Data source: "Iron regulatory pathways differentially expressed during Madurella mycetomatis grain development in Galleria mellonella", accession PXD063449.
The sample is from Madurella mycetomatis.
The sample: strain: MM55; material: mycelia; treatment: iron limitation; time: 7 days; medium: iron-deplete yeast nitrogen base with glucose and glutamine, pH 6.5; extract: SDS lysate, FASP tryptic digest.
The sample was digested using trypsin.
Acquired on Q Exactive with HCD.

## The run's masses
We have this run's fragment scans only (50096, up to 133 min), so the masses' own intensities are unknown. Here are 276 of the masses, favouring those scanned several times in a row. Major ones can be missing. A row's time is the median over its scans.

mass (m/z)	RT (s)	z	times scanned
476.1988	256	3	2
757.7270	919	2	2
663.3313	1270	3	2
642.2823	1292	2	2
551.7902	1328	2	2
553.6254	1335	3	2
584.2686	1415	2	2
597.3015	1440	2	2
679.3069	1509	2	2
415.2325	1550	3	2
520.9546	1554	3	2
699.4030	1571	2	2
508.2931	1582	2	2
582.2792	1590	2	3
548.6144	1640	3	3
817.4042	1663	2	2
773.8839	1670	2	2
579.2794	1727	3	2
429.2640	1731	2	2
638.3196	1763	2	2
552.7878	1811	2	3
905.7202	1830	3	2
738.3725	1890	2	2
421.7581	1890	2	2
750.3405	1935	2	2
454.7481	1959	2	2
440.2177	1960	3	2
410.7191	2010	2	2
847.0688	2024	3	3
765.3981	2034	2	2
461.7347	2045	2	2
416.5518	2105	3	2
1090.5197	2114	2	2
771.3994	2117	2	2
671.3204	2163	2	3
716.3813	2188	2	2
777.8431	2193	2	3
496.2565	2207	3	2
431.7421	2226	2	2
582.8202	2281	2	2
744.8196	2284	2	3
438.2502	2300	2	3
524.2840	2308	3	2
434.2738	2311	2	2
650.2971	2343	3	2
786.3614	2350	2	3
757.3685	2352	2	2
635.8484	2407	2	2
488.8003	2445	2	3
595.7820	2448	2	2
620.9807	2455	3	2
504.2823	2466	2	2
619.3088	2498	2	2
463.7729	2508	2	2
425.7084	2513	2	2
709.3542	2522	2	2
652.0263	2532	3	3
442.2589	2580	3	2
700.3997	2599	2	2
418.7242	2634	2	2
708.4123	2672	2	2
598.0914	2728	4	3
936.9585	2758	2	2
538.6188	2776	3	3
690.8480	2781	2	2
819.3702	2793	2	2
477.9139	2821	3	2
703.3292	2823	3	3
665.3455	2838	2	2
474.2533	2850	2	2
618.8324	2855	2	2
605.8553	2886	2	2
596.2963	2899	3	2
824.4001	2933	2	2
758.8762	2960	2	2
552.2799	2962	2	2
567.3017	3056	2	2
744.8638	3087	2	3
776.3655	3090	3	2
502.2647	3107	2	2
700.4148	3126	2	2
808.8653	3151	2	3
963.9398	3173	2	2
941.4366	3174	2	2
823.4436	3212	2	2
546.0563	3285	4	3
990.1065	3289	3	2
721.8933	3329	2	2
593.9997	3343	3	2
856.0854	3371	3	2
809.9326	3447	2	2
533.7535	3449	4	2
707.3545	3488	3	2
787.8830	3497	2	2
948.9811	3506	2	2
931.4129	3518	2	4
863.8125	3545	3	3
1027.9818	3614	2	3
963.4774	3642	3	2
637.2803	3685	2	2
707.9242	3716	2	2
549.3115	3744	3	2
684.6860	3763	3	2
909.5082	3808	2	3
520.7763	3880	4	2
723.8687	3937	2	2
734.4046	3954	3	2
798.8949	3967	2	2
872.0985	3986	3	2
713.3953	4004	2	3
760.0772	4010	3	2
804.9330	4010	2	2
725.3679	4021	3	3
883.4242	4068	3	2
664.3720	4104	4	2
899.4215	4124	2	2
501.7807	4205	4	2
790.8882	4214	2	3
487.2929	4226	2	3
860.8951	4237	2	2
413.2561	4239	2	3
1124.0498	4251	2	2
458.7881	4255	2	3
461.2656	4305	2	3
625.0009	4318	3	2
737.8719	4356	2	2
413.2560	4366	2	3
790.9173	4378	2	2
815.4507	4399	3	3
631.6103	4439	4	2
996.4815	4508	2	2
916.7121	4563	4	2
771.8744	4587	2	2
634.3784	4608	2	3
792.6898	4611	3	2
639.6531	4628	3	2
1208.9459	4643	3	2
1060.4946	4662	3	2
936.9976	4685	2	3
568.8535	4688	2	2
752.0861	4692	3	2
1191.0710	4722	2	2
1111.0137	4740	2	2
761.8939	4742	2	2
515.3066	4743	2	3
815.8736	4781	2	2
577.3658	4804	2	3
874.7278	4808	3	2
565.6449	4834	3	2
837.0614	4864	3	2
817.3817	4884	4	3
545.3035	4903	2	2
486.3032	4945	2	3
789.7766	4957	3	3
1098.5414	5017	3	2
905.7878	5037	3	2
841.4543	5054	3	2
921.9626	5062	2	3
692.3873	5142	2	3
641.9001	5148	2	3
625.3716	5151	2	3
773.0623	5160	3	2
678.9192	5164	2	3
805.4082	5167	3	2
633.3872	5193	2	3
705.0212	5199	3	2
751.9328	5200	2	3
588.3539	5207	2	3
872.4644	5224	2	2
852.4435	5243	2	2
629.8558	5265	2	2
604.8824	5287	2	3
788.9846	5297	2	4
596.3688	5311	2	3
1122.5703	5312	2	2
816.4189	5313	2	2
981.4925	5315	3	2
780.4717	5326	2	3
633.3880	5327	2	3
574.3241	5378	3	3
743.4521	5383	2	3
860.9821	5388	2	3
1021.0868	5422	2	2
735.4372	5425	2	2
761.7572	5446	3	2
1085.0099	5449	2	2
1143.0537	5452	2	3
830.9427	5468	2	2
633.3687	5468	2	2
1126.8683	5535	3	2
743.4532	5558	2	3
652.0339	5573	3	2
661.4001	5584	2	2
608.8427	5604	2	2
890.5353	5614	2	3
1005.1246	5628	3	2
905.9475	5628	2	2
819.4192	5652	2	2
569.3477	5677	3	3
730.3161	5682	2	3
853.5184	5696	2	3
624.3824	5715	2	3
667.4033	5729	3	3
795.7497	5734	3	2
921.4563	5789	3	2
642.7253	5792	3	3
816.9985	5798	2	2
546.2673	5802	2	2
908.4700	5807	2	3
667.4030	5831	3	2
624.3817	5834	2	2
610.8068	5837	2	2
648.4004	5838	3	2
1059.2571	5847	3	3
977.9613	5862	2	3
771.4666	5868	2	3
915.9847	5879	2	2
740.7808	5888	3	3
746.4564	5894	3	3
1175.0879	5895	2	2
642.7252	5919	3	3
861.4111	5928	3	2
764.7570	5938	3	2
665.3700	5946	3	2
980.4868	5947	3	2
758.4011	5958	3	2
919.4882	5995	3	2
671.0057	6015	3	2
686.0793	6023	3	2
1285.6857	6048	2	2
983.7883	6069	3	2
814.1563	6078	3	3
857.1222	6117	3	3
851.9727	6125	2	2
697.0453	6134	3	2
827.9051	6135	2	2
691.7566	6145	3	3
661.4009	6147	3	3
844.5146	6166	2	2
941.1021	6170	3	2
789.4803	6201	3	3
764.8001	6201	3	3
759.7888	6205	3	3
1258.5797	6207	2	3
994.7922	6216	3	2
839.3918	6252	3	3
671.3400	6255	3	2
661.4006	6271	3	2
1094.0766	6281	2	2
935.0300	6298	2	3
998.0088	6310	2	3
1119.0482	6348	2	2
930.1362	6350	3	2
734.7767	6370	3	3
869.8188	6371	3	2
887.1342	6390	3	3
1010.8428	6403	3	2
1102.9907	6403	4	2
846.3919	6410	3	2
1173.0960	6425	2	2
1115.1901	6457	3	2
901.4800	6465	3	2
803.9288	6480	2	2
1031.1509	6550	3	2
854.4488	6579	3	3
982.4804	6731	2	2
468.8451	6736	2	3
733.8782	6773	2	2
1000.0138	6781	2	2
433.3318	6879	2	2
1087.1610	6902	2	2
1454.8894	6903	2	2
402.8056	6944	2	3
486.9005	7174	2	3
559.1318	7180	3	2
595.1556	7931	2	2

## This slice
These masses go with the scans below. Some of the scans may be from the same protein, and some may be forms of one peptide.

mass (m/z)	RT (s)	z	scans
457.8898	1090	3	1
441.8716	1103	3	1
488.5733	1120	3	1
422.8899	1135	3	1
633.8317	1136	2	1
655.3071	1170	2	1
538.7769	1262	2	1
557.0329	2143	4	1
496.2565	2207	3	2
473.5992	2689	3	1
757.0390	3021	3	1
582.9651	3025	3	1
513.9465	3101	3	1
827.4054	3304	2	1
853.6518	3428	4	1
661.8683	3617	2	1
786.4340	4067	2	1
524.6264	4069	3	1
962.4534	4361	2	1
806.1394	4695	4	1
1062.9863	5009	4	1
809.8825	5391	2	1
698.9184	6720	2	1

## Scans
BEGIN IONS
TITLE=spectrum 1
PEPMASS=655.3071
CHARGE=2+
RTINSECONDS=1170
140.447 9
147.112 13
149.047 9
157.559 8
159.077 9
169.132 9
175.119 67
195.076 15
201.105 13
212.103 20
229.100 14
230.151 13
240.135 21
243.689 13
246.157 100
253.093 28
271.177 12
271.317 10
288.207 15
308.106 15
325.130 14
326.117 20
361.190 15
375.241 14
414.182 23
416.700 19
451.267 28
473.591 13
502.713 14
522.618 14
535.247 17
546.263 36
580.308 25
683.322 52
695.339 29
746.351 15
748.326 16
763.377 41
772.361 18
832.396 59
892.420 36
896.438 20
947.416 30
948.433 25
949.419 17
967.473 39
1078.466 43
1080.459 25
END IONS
Assignments:
175.119 → y1
288.207 → y2
451.267 → y3
580.308 → y4
695.339 → y5
832.396 → y6
416.700 → y6++
947.416 → y7
1078.466 → y8
230.151 → b2
361.190 → b3
271.177 → y2-NH3
Candidate peptides:
1) TKMDHDEYLR as its M+2 isotope	0.99
Protein: Glucose-6-phosphate 1-dehydrogenase (MMYC01_200563, A0A175WGN5)

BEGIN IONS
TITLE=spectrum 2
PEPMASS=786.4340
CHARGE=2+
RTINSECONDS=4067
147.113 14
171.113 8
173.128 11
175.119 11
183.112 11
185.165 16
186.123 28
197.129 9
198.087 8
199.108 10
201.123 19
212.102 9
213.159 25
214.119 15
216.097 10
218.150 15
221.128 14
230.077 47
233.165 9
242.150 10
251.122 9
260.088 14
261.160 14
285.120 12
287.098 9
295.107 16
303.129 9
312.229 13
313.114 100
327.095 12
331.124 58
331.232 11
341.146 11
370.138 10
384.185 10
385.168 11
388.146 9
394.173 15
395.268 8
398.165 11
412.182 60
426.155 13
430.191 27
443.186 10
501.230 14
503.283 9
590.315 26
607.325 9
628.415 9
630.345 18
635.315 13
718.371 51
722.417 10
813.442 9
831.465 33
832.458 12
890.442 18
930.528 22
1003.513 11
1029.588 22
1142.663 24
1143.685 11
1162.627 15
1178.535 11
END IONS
Assignments:
147.113 → y1
218.150 → y2
331.232 → y3
503.283 → y5
590.315 → y6
718.371 → y8
831.465 → y9
930.528 → y10
1029.588 → y11
1142.663 → y12
230.077 → b2
331.124 → b3
430.191 → b4
201.123 → y2-NH3
813.442 → y9-H2O
313.114 → b3-H2O
412.182 → b4-H2O
303.129 → a3
171.113 → int. LG
185.165 → int. VI-CO
198.087 → int. NT-H2O
213.159 → int. VI
216.097 → int. NT
242.150 → int. LGA
260.088 → int. SGD
312.229 → int. VIV
Candidate peptides:
1) DNTVIVVLGASGDLAK	0.99
Protein: Glucose-6-phosphate 1-dehydrogenase (MMYC01_200563, A0A175WGN5)

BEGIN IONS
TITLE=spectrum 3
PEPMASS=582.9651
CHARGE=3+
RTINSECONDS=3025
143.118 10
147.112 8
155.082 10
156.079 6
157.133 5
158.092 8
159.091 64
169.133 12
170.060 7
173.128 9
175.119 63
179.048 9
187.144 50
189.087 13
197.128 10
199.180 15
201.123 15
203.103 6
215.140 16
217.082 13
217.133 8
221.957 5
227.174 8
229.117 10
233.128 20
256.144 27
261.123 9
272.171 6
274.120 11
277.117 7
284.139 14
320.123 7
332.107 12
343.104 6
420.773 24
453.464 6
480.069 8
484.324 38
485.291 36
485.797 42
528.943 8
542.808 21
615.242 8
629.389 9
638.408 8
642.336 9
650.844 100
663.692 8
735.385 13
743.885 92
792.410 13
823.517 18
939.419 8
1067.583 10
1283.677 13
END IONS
Assignments:
175.119 → y1
484.324 → y4
420.773 → y7++
485.291 → y8++
542.808 → y9++
650.844 → y11++
743.885 → y12++
792.410 → y13++
261.123 → b2
158.092 → y1-NH3
823.517 → y7-NH3
1067.583 → y9-NH3
642.336 → y11-NH3++
233.128 → a2
169.133 → int. PV-CO
173.128 → int. SL-CO
189.087 → int. SE-CO
197.128 → int. PV
201.123 → int. SL
217.082 → int. SE
256.144 → int. PW-CO
274.120 → int. WS
284.139 → int. PW
332.107 → int. SED
615.242 → int. PWSED
159.091 → immonium W
485.797 → y8++ isotope
Candidate peptides:
1) YPWSEDESLRPVLR	0.99
Protein: Phenylalanine--tRNA ligase alpha subunit (MMYC01_207074, A0A175VVS0)

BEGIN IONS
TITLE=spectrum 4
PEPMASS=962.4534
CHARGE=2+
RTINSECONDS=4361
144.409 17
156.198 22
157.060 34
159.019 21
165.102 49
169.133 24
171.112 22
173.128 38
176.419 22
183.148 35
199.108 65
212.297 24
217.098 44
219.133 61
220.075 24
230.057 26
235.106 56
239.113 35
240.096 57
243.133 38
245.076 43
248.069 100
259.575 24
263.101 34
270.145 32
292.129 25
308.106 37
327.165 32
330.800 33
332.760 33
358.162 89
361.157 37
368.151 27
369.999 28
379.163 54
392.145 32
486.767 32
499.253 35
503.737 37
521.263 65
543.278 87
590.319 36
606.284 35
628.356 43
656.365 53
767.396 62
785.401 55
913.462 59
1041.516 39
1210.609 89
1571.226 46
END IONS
Assignments:
219.133 → y2
379.163 → y3
199.108 → b2
543.278 → b5
656.365 → b6
785.401 → b7
913.462 → b8
1041.516 → b9
521.263 → b9++
361.157 → y3-H2O
767.396 → b7-H2O
171.112 → a2
358.162 → int. DIE
392.145 → int. EDF
499.253 → int. IEQQ
Candidate peptides:
1) TPTKDIEQQLEDFC[+57.0215]SL	0.99
Protein: Glucose-6-phosphate 1-dehydrogenase (MMYC01_200563, A0A175WGN5)

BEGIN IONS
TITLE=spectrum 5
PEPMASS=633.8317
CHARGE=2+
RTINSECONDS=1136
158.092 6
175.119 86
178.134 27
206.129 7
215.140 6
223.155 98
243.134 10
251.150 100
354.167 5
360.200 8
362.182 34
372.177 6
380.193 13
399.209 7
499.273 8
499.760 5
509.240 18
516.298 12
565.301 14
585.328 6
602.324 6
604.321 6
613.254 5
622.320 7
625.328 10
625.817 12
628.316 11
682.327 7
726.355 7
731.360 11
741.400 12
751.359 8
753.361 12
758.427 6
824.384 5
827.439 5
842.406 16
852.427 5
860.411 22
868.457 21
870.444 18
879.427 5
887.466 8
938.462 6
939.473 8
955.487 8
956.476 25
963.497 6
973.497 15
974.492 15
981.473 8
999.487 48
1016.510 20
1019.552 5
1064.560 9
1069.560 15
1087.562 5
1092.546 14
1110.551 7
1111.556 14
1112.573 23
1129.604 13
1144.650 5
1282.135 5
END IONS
Assignments:
175.119 → y1
516.298 → y4
758.427 → y6
887.466 → y7
1016.510 → y8
1129.604 → y9
565.301 → y9++
251.150 → b2
380.193 → b3
509.240 → b4
622.320 → b5
751.359 → b6
879.427 → b7
1092.546 → b9
158.092 → y1-NH3
499.273 → y4-NH3
628.316 → y5-NH3
741.400 → y6-NH3
870.444 → y7-NH3
999.487 → y8-NH3
499.760 → y8-H2O++
1112.573 → y9-NH3
362.182 → b3-H2O
223.155 → a2
215.140 → int. LE-CO
243.134 → int. LE
354.167 → int. LEE-H2O
372.177 → int. LEE
Candidate peptides:
1) HLEELEQGRR	0.99
Protein: Glucose-6-phosphate 1-dehydrogenase (MMYC01_200563, A0A175WGN5)

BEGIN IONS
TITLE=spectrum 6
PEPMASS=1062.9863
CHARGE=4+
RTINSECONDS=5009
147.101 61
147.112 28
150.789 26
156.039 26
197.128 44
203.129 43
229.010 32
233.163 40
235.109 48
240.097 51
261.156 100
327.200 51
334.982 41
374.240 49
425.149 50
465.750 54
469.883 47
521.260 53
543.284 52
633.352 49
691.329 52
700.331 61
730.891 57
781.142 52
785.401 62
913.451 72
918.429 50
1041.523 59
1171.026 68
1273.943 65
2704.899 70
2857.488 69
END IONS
Assignments:
147.112 → y1
261.156 → y2
374.240 → y3
1171.026 → y19++
543.284 → b5
785.401 → b7
913.451 → b8
1041.523 → b9
521.260 → b9++
691.329 → b12-NH3++
425.149 → int. C[+57.0215]TY
Candidate peptides:
1) TPTKDIEQQLEDFC[+57.0215]SLC[+57.0215]TYVSGQYDRDESFMQLNK as its M+3 isotope	0.60
2) anything else	0.40
Protein: Glucose-6-phosphate 1-dehydrogenase (MMYC01_200563, A0A175WGN5), if the peptide is right

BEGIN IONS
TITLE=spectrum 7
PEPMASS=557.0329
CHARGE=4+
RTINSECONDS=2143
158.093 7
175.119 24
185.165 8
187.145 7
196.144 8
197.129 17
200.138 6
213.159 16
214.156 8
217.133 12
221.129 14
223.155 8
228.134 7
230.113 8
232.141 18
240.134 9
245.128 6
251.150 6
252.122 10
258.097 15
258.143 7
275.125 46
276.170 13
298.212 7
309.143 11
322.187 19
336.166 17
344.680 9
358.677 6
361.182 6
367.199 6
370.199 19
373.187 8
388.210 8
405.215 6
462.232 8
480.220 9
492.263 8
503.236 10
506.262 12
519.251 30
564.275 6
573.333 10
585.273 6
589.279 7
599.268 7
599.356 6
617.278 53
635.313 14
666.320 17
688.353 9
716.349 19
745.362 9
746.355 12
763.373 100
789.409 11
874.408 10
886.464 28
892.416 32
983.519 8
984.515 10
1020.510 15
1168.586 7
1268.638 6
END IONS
Assignments:
175.119 → y1
232.141 → y2
361.182 → y3
462.232 → y4
519.251 → y5
666.320 → y6
763.373 → y7
892.416 → y8
1020.510 → y9
1268.638 → y11
275.125 → b2
388.210 → b3
503.236 → b4
252.122 → b4++
617.278 → b5
309.143 → b5++
716.349 → b6
358.677 → b6++
158.093 → y1-NH3
745.362 → y7-H2O
373.187 → y7-H2O++
874.408 → y8-H2O
370.199 → b3-H2O
599.268 → b5-H2O
688.353 → a6
200.138 → int. VQ-CO
217.133 → int. PF-CO
223.155 → int. HI-CO
228.134 → int. VQ
240.134 → int. KE-H2O
245.128 → int. PF
251.150 → int. HI
258.143 → int. KE
276.170 → int. FK
405.215 → int. FKE
480.220 → int. HIDN
506.262 → int. TFKE
Candidate peptides:
1) HHIDNVQITFKEPFGTEGR	0.99
Protein: Glucose-6-phosphate 1-dehydrogenase (MMYC01_200563, A0A175WGN5)

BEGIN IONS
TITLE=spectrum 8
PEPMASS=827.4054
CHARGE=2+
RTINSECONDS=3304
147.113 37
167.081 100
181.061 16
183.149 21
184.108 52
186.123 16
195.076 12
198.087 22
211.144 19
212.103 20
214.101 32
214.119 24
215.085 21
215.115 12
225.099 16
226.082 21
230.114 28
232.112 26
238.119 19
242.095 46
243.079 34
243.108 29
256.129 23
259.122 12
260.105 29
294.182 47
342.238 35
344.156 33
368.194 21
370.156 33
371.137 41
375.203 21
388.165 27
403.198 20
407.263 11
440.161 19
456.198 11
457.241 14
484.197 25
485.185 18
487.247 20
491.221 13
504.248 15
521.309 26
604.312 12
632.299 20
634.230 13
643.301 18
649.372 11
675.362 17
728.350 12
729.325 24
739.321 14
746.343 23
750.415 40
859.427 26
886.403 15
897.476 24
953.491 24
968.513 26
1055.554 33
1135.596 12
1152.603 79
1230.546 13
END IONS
Assignments:
147.113 → y1
294.182 → y2
407.263 → y3
521.309 → y4
649.372 → y5
750.415 → y6
897.476 → y7
968.513 → y8
1055.554 → y9
1152.603 → y10
260.105 → b2
388.165 → b3
242.095 → b2-H2O
243.079 → b2-NH3
370.156 → b3-H2O
371.137 → b3-NH3
484.197 → b4-H2O
485.185 → b4-NH3
739.321 → b7-H2O
232.112 → a2
184.108 → int. NP-CO
212.103 → int. NP
215.115 → int. QN-CO
230.114 → int. TQ
238.119 → int. PSA-H2O
243.108 → int. QN
256.129 → int. PSA
344.156 → int. TQN
375.203 → int. NIF
403.198 → int. PSAF
457.241 → int. TQNI
491.221 → int. FTQN
504.248 → int. PSAFT
632.299 → int. PSAFTQ
Candidate peptides:
1) QMQNPSAFTQNIFK	0.99
Protein: ATP synthase subunit g, mitochondrial (MMYC01_202911, A0A175WA03)

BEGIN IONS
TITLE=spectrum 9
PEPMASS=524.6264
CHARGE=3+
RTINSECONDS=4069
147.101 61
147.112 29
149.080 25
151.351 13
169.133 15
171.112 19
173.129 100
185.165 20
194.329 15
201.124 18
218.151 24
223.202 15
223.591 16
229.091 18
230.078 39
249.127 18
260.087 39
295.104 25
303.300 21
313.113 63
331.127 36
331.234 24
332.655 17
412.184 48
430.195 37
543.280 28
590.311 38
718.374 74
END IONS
The same neutral mass as scan 2, in a different charge state and at about the same time. Shared peaks include scan 2's b2, b3, b4, y1, y2, y3, y6 and y8.
Assignments:
147.112 → y1
218.151 → y2
331.234 → y3
590.311 → y6
718.374 → y8
230.078 → b2
331.127 → b3
430.195 → b4
543.280 → b5
201.124 → y2-NH3
313.113 → b3-H2O
412.184 → b4-H2O
171.112 → int. LG
260.087 → int. SGD
Candidate peptides:
1) DNTVIVVLGASGDLAK	0.99
Protein: Glucose-6-phosphate 1-dehydrogenase (MMYC01_200563, A0A175WGN5)

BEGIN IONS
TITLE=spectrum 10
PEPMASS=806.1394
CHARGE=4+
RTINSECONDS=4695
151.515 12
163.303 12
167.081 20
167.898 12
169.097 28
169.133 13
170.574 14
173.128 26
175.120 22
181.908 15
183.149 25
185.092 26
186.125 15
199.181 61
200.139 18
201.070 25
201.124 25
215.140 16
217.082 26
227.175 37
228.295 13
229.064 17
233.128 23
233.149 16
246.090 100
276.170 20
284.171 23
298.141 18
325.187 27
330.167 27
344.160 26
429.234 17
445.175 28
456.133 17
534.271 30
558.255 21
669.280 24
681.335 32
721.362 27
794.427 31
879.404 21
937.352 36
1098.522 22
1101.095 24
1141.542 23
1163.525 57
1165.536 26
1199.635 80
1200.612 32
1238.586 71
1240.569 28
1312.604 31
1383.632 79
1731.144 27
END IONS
Assignments:
284.171 → y2
534.271 → y4
681.335 → y5
794.427 → y6
1141.542 → y9
1238.586 → y10
246.090 → b2
229.064 → b2-NH3
330.167 → int. TDL
429.234 → int. VTDL
445.175 → int. EPSM
558.255 → int. PSMEI
Candidate peptides:
1) MNVTDLVFKPAYNPYTEPSMEIFSYHK	0.90
Protein: Phenylalanine--tRNA ligase alpha subunit (MMYC01_207074, A0A175VVS0)

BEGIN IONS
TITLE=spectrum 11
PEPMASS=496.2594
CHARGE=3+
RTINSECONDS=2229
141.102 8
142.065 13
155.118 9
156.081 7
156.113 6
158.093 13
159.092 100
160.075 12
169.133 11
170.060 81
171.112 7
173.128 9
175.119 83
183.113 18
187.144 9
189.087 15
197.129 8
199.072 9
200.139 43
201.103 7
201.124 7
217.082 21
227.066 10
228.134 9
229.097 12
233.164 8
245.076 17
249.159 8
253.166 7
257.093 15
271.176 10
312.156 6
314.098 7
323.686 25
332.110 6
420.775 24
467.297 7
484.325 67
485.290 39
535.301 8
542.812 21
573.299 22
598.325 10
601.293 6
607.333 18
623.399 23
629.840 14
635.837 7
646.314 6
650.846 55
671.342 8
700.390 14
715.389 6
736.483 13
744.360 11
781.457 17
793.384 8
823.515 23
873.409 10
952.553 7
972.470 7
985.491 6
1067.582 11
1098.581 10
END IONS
Against scan 3, the neutral mass is about 260.12 Da lighter. Recurring here: that scan's y1, y4, y7++, y8++, y9++ and y11++.
Assignments:
175.119 → y1
484.325 → y4
420.775 → y7++
485.290 → y8++
542.812 → y9++
607.333 → y10++
650.846 → y11++
158.093 → y1-NH3
271.176 → y2-NH3
467.297 → y4-NH3
623.399 → y5-NH3
736.483 → y6-NH3
823.515 → y7-NH3
952.553 → y8-NH3
1067.582 → y9-NH3
598.325 → y10-H2O++
169.133 → int. PV-CO
173.128 → int. SL-CO
183.113 → int. SL-H2O
189.087 → int. SE-CO
197.129 → int. PV
199.072 → int. SE-H2O
201.124 → int. SL
217.082 → int. SE
227.066 → int. ED-H2O
245.076 → int. ED
314.098 → int. SED-H2O
332.110 → int. SED
159.092 → immonium W
Candidate peptides:
1) WSEDESLRPVLR	0.99
Protein: Phenylalanine--tRNA ligase alpha subunit (MMYC01_207074, A0A175VVS0)

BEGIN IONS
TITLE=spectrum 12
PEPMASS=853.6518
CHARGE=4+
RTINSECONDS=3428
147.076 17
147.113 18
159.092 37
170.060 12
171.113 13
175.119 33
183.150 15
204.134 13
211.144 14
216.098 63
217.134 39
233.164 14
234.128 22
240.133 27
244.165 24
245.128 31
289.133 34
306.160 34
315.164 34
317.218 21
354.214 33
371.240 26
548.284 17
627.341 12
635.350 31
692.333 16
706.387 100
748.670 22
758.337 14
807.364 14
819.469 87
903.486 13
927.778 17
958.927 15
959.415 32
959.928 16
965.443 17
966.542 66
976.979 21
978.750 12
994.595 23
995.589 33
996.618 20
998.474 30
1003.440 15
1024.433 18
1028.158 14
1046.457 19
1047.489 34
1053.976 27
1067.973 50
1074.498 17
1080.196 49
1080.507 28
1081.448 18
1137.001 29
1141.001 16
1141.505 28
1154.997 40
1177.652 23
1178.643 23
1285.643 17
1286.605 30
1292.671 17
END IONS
Assignments:
175.119 → y1
371.240 → y3
635.350 → y5
706.387 → y6
819.469 → y7
966.542 → y8
965.443 → y24+++
998.474 → y25+++
1047.489 → y26+++
1154.997 → b20++
354.214 → y3-NH3
147.076 → a2
Candidate peptides:
1) SSPFVDETTRQPDEDRDDAFHFIAYTPVR	0.90
Protein: Ubiquitin carboxyl-terminal hydrolase (MMYC01_204774, A0A175W555)

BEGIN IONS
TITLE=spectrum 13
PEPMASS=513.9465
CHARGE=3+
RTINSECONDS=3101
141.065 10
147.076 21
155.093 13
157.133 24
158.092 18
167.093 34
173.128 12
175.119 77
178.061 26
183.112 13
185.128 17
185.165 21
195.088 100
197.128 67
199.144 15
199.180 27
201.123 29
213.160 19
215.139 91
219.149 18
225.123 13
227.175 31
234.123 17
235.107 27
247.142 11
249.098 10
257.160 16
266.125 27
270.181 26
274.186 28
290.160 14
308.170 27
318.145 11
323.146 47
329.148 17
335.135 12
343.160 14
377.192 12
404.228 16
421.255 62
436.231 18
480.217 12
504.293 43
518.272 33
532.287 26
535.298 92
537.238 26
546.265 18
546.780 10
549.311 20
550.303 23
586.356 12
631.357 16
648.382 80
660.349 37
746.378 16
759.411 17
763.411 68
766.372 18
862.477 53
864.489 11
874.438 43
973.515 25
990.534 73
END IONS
Assignments:
175.119 → y1
274.186 → y2
421.255 → y3
535.298 → y4
648.382 → y5
763.411 → y6
862.477 → y7
990.534 → y8
550.303 → b5
158.092 → y1-NH3
257.160 → y2-NH3
404.228 → y3-NH3
518.272 → y4-NH3
631.357 → y5-NH3
746.378 → y6-NH3
973.515 → y8-NH3
225.123 → b2-H2O
532.287 → b5-H2O
660.349 → b6-H2O
759.411 → b7-H2O
874.438 → b8-H2O
215.139 → a2
167.093 → int. GH-CO
195.088 → int. GH
199.180 → int. LL-CO
219.149 → int. FV-CO
227.175 → int. LL
247.142 → int. FV
266.125 → int. HQ
308.170 → int. LGH
323.146 → int. GHQ
343.160 → int. QVD
436.231 → int. LGHQ
480.217 → int. HQVD
Candidate peptides:
1) ELLGHQVDLNFVR	0.99
Protein: Phenylalanine--tRNA ligase alpha subunit (MMYC01_207074, A0A175VVS0)

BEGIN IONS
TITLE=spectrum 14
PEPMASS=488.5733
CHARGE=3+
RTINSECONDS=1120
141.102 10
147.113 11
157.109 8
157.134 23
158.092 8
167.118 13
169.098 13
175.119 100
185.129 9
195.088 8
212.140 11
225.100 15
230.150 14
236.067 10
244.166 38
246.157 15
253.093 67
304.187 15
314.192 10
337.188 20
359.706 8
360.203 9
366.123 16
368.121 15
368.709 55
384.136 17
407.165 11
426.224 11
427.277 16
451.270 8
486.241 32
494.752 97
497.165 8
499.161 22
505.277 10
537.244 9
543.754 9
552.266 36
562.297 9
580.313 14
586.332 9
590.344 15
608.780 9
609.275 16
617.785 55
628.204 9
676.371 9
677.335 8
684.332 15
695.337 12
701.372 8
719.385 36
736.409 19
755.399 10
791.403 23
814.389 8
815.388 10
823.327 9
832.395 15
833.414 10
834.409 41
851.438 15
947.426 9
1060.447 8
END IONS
Assignments:
175.119 → y1
304.187 → y4++
736.409 → y5
368.709 → y5++
851.438 → y6
426.224 → y6++
494.752 → y7++
552.266 → y8++
617.785 → y9++
230.150 → b2
157.109 → y1-H2O
158.092 → y1-NH3
314.192 → y2-NH3
427.277 → y3-NH3
590.344 → y4-NH3
719.385 → y5-NH3
359.706 → y5-H2O++
834.409 → y6-NH3
486.241 → y7-NH3++
543.754 → y8-NH3++
608.780 → y9-H2O++
609.275 → y9-NH3++
212.140 → b2-H2O
225.100 → int. DH-CO
253.093 → int. DH
368.121 → int. DHD
384.136 → int. MDH
497.165 → int. DHDE
499.161 → int. MDHD
562.297 → int. EYLR
Candidate peptides:
1) TKMDHDEYLRR	0.99
Protein: Glucose-6-phosphate 1-dehydrogenase (MMYC01_200563, A0A175WGN5)

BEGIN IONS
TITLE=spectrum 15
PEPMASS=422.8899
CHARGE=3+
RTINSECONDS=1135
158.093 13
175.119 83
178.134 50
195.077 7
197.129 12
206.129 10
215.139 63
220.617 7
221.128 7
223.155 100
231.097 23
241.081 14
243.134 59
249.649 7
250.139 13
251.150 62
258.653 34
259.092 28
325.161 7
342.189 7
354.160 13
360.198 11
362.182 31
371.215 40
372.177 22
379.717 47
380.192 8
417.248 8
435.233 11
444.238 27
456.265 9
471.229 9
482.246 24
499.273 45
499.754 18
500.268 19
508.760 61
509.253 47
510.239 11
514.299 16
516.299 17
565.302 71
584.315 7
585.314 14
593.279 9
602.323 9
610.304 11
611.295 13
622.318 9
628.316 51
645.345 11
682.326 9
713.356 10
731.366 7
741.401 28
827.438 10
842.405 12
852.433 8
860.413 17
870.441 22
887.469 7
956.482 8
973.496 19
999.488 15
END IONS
Same neutral mass as scan 5, at another charge and at about the same time. The peaks in common include that scan's b2, b3, b5, y1, y4, y7 and y9++.
Assignments:
175.119 → y1
516.299 → y4
258.653 → y4++
645.345 → y5
379.717 → y6++
887.469 → y7
444.238 → y7++
508.760 → y8++
565.302 → y9++
251.150 → b2
380.192 → b3
622.318 → b5
158.093 → y1-NH3
371.215 → y3-NH3
499.273 → y4-NH3
250.139 → y4-NH3++
628.316 → y5-NH3
741.401 → y6-NH3
870.441 → y7-NH3
435.233 → y7-H2O++
999.488 → y8-NH3
499.754 → y8-H2O++
362.182 → b3-H2O
223.155 → a2
215.139 → int. LE-CO
231.097 → int. EE-CO
241.081 → int. EE-H2O
243.134 → int. LE
259.092 → int. EE
342.189 → int. QGR
372.177 → int. LEE
471.229 → int. EQGR
Candidate peptides:
1) HLEELEQGRR	0.99
Protein: Glucose-6-phosphate 1-dehydrogenase (MMYC01_200563, A0A175WGN5)

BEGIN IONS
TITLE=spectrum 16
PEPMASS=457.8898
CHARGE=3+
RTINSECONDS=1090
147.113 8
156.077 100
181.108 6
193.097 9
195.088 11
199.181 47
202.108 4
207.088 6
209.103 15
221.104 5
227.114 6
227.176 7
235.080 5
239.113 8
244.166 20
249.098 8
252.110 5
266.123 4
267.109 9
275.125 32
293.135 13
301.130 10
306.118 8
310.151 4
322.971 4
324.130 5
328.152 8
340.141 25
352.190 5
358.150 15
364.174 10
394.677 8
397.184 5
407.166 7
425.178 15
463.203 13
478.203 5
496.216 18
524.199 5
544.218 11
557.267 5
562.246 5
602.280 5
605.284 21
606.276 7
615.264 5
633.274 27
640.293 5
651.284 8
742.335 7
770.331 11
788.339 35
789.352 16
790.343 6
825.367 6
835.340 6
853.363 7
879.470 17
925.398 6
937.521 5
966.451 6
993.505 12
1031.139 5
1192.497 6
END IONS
Assignments:
156.077 → y1
293.135 → y2
364.174 → y3
602.280 → y5
788.339 → y7
394.677 → y7++
925.398 → y8
463.203 → y8++
227.176 → b2
275.125 → y2-H2O
770.331 → y7-H2O
199.181 → a2
306.118 → int. HGE-H2O
310.151 → int. THA
324.130 → int. HGE
358.150 → int. GYH
425.178 → int. HGET
Candidate peptides:
1) LIGYHGETHAHH	0.99
Protein: ATP synthase subunit g, mitochondrial (MMYC01_202911, A0A175WA03)

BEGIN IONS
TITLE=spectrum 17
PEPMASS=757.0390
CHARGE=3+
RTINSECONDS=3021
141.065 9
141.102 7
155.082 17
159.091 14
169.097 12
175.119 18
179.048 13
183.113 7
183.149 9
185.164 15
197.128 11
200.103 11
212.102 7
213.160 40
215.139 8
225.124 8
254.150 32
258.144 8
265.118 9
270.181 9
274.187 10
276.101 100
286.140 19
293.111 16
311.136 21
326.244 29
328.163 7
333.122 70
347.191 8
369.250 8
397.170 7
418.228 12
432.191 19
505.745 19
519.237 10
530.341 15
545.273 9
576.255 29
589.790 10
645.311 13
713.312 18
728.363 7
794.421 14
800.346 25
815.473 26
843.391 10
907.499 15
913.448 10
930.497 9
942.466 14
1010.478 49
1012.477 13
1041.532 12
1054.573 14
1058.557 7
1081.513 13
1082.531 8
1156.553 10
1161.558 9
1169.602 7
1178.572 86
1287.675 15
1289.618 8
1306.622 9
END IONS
Assignments:
175.119 → y1
519.237 → y4
576.255 → y5
713.312 → y6
800.346 → y7
1010.478 → y9
505.745 → y9++
1081.513 → y10
1178.572 → y11
589.790 → y11++
1306.622 → y12
1161.558 → y11-NH3
1289.618 → y12-NH3
645.311 → y12-NH3++
141.065 → b2-H2O
254.150 → b3-H2O
286.140 → int. LDG
Candidate peptides:
1) GTLYELDGLQPAPISHGPC[+57.0215]SR as its M+1 isotope	0.98
Protein: Ubiquitin carboxyl-terminal hydrolase (MMYC01_204774, A0A175W555)

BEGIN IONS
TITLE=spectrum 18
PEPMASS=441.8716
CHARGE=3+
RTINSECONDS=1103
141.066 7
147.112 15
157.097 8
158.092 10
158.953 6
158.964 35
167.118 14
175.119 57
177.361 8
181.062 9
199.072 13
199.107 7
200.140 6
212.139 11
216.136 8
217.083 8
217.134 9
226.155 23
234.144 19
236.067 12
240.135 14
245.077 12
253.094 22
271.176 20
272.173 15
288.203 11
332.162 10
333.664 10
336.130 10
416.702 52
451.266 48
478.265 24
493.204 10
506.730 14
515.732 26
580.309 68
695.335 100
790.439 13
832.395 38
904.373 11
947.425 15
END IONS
Assignments:
175.119 → y1
288.203 → y2
451.266 → y3
580.309 → y4
695.335 → y5
832.395 → y6
416.702 → y6++
947.425 → y7
158.092 → y1-NH3
271.176 → y2-NH3
212.139 → b2-H2O
217.083 → int. DE-CO
245.077 → int. DE
253.094 → int. DH
Candidate peptides:
1) TKM[+15.9949]DHDEYLR	0.99
Protein: Glucose-6-phosphate 1-dehydrogenase (MMYC01_200563, A0A175WGN5)

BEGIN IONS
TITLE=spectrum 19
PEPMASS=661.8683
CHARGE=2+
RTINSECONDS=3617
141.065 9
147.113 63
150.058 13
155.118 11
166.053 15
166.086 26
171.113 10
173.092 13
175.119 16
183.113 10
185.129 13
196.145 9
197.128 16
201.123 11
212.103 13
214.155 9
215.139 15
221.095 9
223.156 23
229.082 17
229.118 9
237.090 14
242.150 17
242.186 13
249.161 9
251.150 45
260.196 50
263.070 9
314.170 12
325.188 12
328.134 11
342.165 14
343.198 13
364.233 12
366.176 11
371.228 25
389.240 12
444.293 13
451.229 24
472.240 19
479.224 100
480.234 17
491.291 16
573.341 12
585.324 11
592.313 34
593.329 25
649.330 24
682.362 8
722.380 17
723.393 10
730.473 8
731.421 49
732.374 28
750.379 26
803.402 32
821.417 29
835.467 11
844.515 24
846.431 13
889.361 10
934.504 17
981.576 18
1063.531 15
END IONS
Assignments:
147.113 → y1
260.196 → y2
389.240 → y3
731.421 → y7
844.515 → y8
981.576 → y9
491.291 → y9++
229.082 → b2
342.165 → b3
479.224 → b4
592.313 → b5
649.330 → b6
750.379 → b7
821.417 → b8
934.504 → b9
1063.531 → b10
242.186 → y2-H2O
371.228 → y3-H2O
732.374 → b7-H2O
803.402 → b8-H2O
314.170 → a3
451.229 → a4
722.380 → a7
171.113 → int. LG
173.092 → int. TA
185.129 → int. AI
201.123 → int. DL-CO
223.156 → int. LH-CO
229.118 → int. DL
251.150 → int. LH
343.198 → int. LGTA
364.233 → int. LHL
366.176 → int. DLH
Candidate peptides:
1) [+42.0106]-ADLHLGTAIELK	0.99
Protein: Glucose-6-phosphate 1-dehydrogenase (MMYC01_200563, A0A175WGN5)

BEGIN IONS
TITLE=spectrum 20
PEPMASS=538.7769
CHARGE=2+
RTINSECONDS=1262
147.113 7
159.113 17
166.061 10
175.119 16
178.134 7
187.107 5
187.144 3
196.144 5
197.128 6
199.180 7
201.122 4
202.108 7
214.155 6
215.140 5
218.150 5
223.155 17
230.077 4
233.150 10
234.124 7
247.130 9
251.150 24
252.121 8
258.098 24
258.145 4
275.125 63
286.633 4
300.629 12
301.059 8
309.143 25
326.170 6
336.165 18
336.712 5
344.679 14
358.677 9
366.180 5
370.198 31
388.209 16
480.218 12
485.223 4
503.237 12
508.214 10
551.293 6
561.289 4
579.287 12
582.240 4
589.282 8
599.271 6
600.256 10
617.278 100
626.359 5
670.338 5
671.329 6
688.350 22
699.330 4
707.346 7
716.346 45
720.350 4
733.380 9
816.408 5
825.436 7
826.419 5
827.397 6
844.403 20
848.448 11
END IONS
Against scan 7, this peptide measures about 1148.56 Da lighter. Shared peaks include scan 7's b2, b3, b4, b4++, b5, b5++, b6 and b6++.
Assignments:
233.150 → y2
275.125 → b2
388.209 → b3
503.237 → b4
252.121 → b4++
617.278 → b5
309.143 → b5++
716.346 → b6
358.677 → b6++
844.403 → b7
215.140 → y2-H2O
671.329 → y6-H2O
370.198 → b3-H2O
485.223 → b4-H2O
599.271 → b5-H2O
600.256 → b5-NH3
300.629 → b5-NH3++
247.130 → a2
589.282 → a5
688.350 → a6
816.408 → a7
223.155 → int. HI-CO
230.077 → int. DN
251.150 → int. HI
366.180 → int. HID
480.218 → int. HIDN
Candidate peptides:
1) HHIDNVQIT	0.99
Protein: Glucose-6-phosphate 1-dehydrogenase (MMYC01_200563, A0A175WGN5)

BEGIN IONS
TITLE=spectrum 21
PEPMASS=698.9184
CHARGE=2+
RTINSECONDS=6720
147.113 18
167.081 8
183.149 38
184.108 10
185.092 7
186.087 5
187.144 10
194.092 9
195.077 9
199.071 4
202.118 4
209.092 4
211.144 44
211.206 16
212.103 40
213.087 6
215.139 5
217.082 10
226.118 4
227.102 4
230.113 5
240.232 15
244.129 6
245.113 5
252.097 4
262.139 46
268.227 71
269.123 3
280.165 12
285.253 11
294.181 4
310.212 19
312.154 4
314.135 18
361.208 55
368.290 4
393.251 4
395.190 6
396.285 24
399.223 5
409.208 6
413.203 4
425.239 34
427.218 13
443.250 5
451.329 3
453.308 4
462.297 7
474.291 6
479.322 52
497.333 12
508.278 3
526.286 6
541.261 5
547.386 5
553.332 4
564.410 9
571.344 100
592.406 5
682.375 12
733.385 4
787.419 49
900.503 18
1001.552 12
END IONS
Assignments: -
Candidate peptides: unidentified

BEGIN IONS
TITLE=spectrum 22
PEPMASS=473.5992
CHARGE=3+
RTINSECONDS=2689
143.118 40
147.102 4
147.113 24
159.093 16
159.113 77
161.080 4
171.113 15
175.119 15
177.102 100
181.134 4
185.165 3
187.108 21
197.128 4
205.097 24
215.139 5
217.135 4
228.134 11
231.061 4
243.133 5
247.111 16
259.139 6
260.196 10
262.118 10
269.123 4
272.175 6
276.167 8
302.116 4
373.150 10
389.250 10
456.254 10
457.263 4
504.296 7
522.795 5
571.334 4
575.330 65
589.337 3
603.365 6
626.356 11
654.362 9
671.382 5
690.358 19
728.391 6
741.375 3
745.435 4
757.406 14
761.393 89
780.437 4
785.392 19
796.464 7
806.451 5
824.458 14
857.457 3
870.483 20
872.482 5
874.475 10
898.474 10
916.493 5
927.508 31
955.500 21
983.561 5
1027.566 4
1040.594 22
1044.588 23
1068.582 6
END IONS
Assignments:
147.113 → y1
260.196 → y2
589.337 → y5
745.435 → y6
874.475 → y7
1044.588 → y9
522.795 → y9++
205.097 → b2
262.118 → b3
927.508 → b9
857.457 → y7-NH3
1027.566 → y9-NH3
177.102 → a2
228.134 → int. GLG
456.254 → int. GLER
Candidate peptides:
1) GFGLGLERPTMIK	0.99
Protein: Phenylalanine--tRNA ligase alpha subunit (MMYC01_207074, A0A175VVS0)

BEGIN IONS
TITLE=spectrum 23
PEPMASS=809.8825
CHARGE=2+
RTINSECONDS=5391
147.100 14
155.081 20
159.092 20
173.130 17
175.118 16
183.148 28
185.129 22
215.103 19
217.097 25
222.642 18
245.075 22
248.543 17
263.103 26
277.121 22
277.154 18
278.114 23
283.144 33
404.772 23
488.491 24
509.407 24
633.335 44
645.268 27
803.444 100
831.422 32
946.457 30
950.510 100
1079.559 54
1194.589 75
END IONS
Assignments:
633.335 → y5
803.444 → y7
950.510 → y8
1079.559 → y9
1194.589 → y10
278.114 → b3
215.103 → int. DV
245.075 → int. DE
263.103 → int. FD
277.121 → int. EF
Candidate peptides:
1) GGYFDEFGIIRDVM	0.90
Protein: Glucose-6-phosphate 1-dehydrogenase (MMYC01_200563, A0A175WGN5)

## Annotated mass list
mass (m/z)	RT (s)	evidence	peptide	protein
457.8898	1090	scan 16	LIGYHGETHAHH	ATP synthase subunit g, mitochondrial (A0A175WA03)
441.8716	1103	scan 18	TKM[+15.9949]DHDEYLR	Glucose-6-phosphate 1-dehydrogenase (A0A175WGN5)
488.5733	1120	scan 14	TKMDHDEYLRR	Glucose-6-phosphate 1-dehydrogenase (A0A175WGN5)
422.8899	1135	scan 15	HLEELEQGRR	Glucose-6-phosphate 1-dehydrogenase (A0A175WGN5)
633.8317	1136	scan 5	HLEELEQGRR	Glucose-6-phosphate 1-dehydrogenase (A0A175WGN5)
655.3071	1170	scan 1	TKMDHDEYLR as its M+2 isotope	Glucose-6-phosphate 1-dehydrogenase (A0A175WGN5)
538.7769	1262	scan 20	HHIDNVQIT	Glucose-6-phosphate 1-dehydrogenase (A0A175WGN5)
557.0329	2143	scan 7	HHIDNVQITFKEPFGTEGR	Glucose-6-phosphate 1-dehydrogenase (A0A175WGN5)
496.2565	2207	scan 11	WSEDESLRPVLR	Phenylalanine--tRNA ligase alpha subunit (A0A175VVS0)
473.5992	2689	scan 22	GFGLGLERPTMIK	Phenylalanine--tRNA ligase alpha subunit (A0A175VVS0)
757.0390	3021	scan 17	GTLYELDGLQPAPISHGPC[+57.0215]SR as its M+1 isotope	Ubiquitin carboxyl-terminal hydrolase (A0A175W555)
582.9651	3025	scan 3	YPWSEDESLRPVLR	Phenylalanine--tRNA ligase alpha subunit (A0A175VVS0)
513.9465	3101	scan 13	ELLGHQVDLNFVR	Phenylalanine--tRNA ligase alpha subunit (A0A175VVS0)
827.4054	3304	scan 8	QMQNPSAFTQNIFK	ATP synthase subunit g, mitochondrial (A0A175WA03)
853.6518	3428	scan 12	SSPFVDETTRQPDEDRDDAFHFIAYTPVR	Ubiquitin carboxyl-terminal hydrolase (A0A175W555)
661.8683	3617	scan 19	[+42.0106]-ADLHLGTAIELK	Glucose-6-phosphate 1-dehydrogenase (A0A175WGN5)
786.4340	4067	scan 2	DNTVIVVLGASGDLAK	Glucose-6-phosphate 1-dehydrogenase (A0A175WGN5)
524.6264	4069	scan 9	DNTVIVVLGASGDLAK	Glucose-6-phosphate 1-dehydrogenase (A0A175WGN5)
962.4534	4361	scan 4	TPTKDIEQQLEDFC[+57.0215]SL	Glucose-6-phosphate 1-dehydrogenase (A0A175WGN5)
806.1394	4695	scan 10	MNVTDLVFKPAYNPYTEPSMEIFSYHK	Phenylalanine--tRNA ligase alpha subunit (A0A175VVS0)
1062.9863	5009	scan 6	TPTKDIEQQLEDFC[+57.0215]SLC[+57.0215]TYVSGQYDRDESFMQLNK as its M+3 isotope (uncertain)	Glucose-6-phosphate 1-dehydrogenase (A0A175WGN5), if the peptide is right
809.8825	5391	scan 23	GGYFDEFGIIRDVM	Glucose-6-phosphate 1-dehydrogenase (A0A175WGN5)
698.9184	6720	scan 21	unknown	-

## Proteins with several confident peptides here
- Scans 1, 2, 4, 5, 7, 9, 14, 15, 18, 19, 20 and 23: 9 peptides of Glucose-6-phosphate 1-dehydrogenase (MMYC01_200563, A0A175WGN5). These scans cover residues 2-29, 57-67, 74-89, 109-118 and 214-246 of its 506 residues. Scan 6 may belong here too.
- Scans 3, 10, 11, 13 and 22: 5 peptides of Phenylalanine--tRNA ligase alpha subunit (MMYC01_207074, A0A175VVS0). These scans cover residues 323-336, 412-438, 470-482 and 490-502 of its 512 residues.
- Scans 8 and 16: 2 peptides of ATP synthase subunit g, mitochondrial (MMYC01_202911, A0A175WA03). These scans cover residues 136-149 and 189-200 of its 200 residues.
- Scans 12 and 17: 2 peptides of Ubiquitin carboxyl-terminal hydrolase (MMYC01_204774, A0A175W555). These scans cover residues 156-205 of its 330 residues.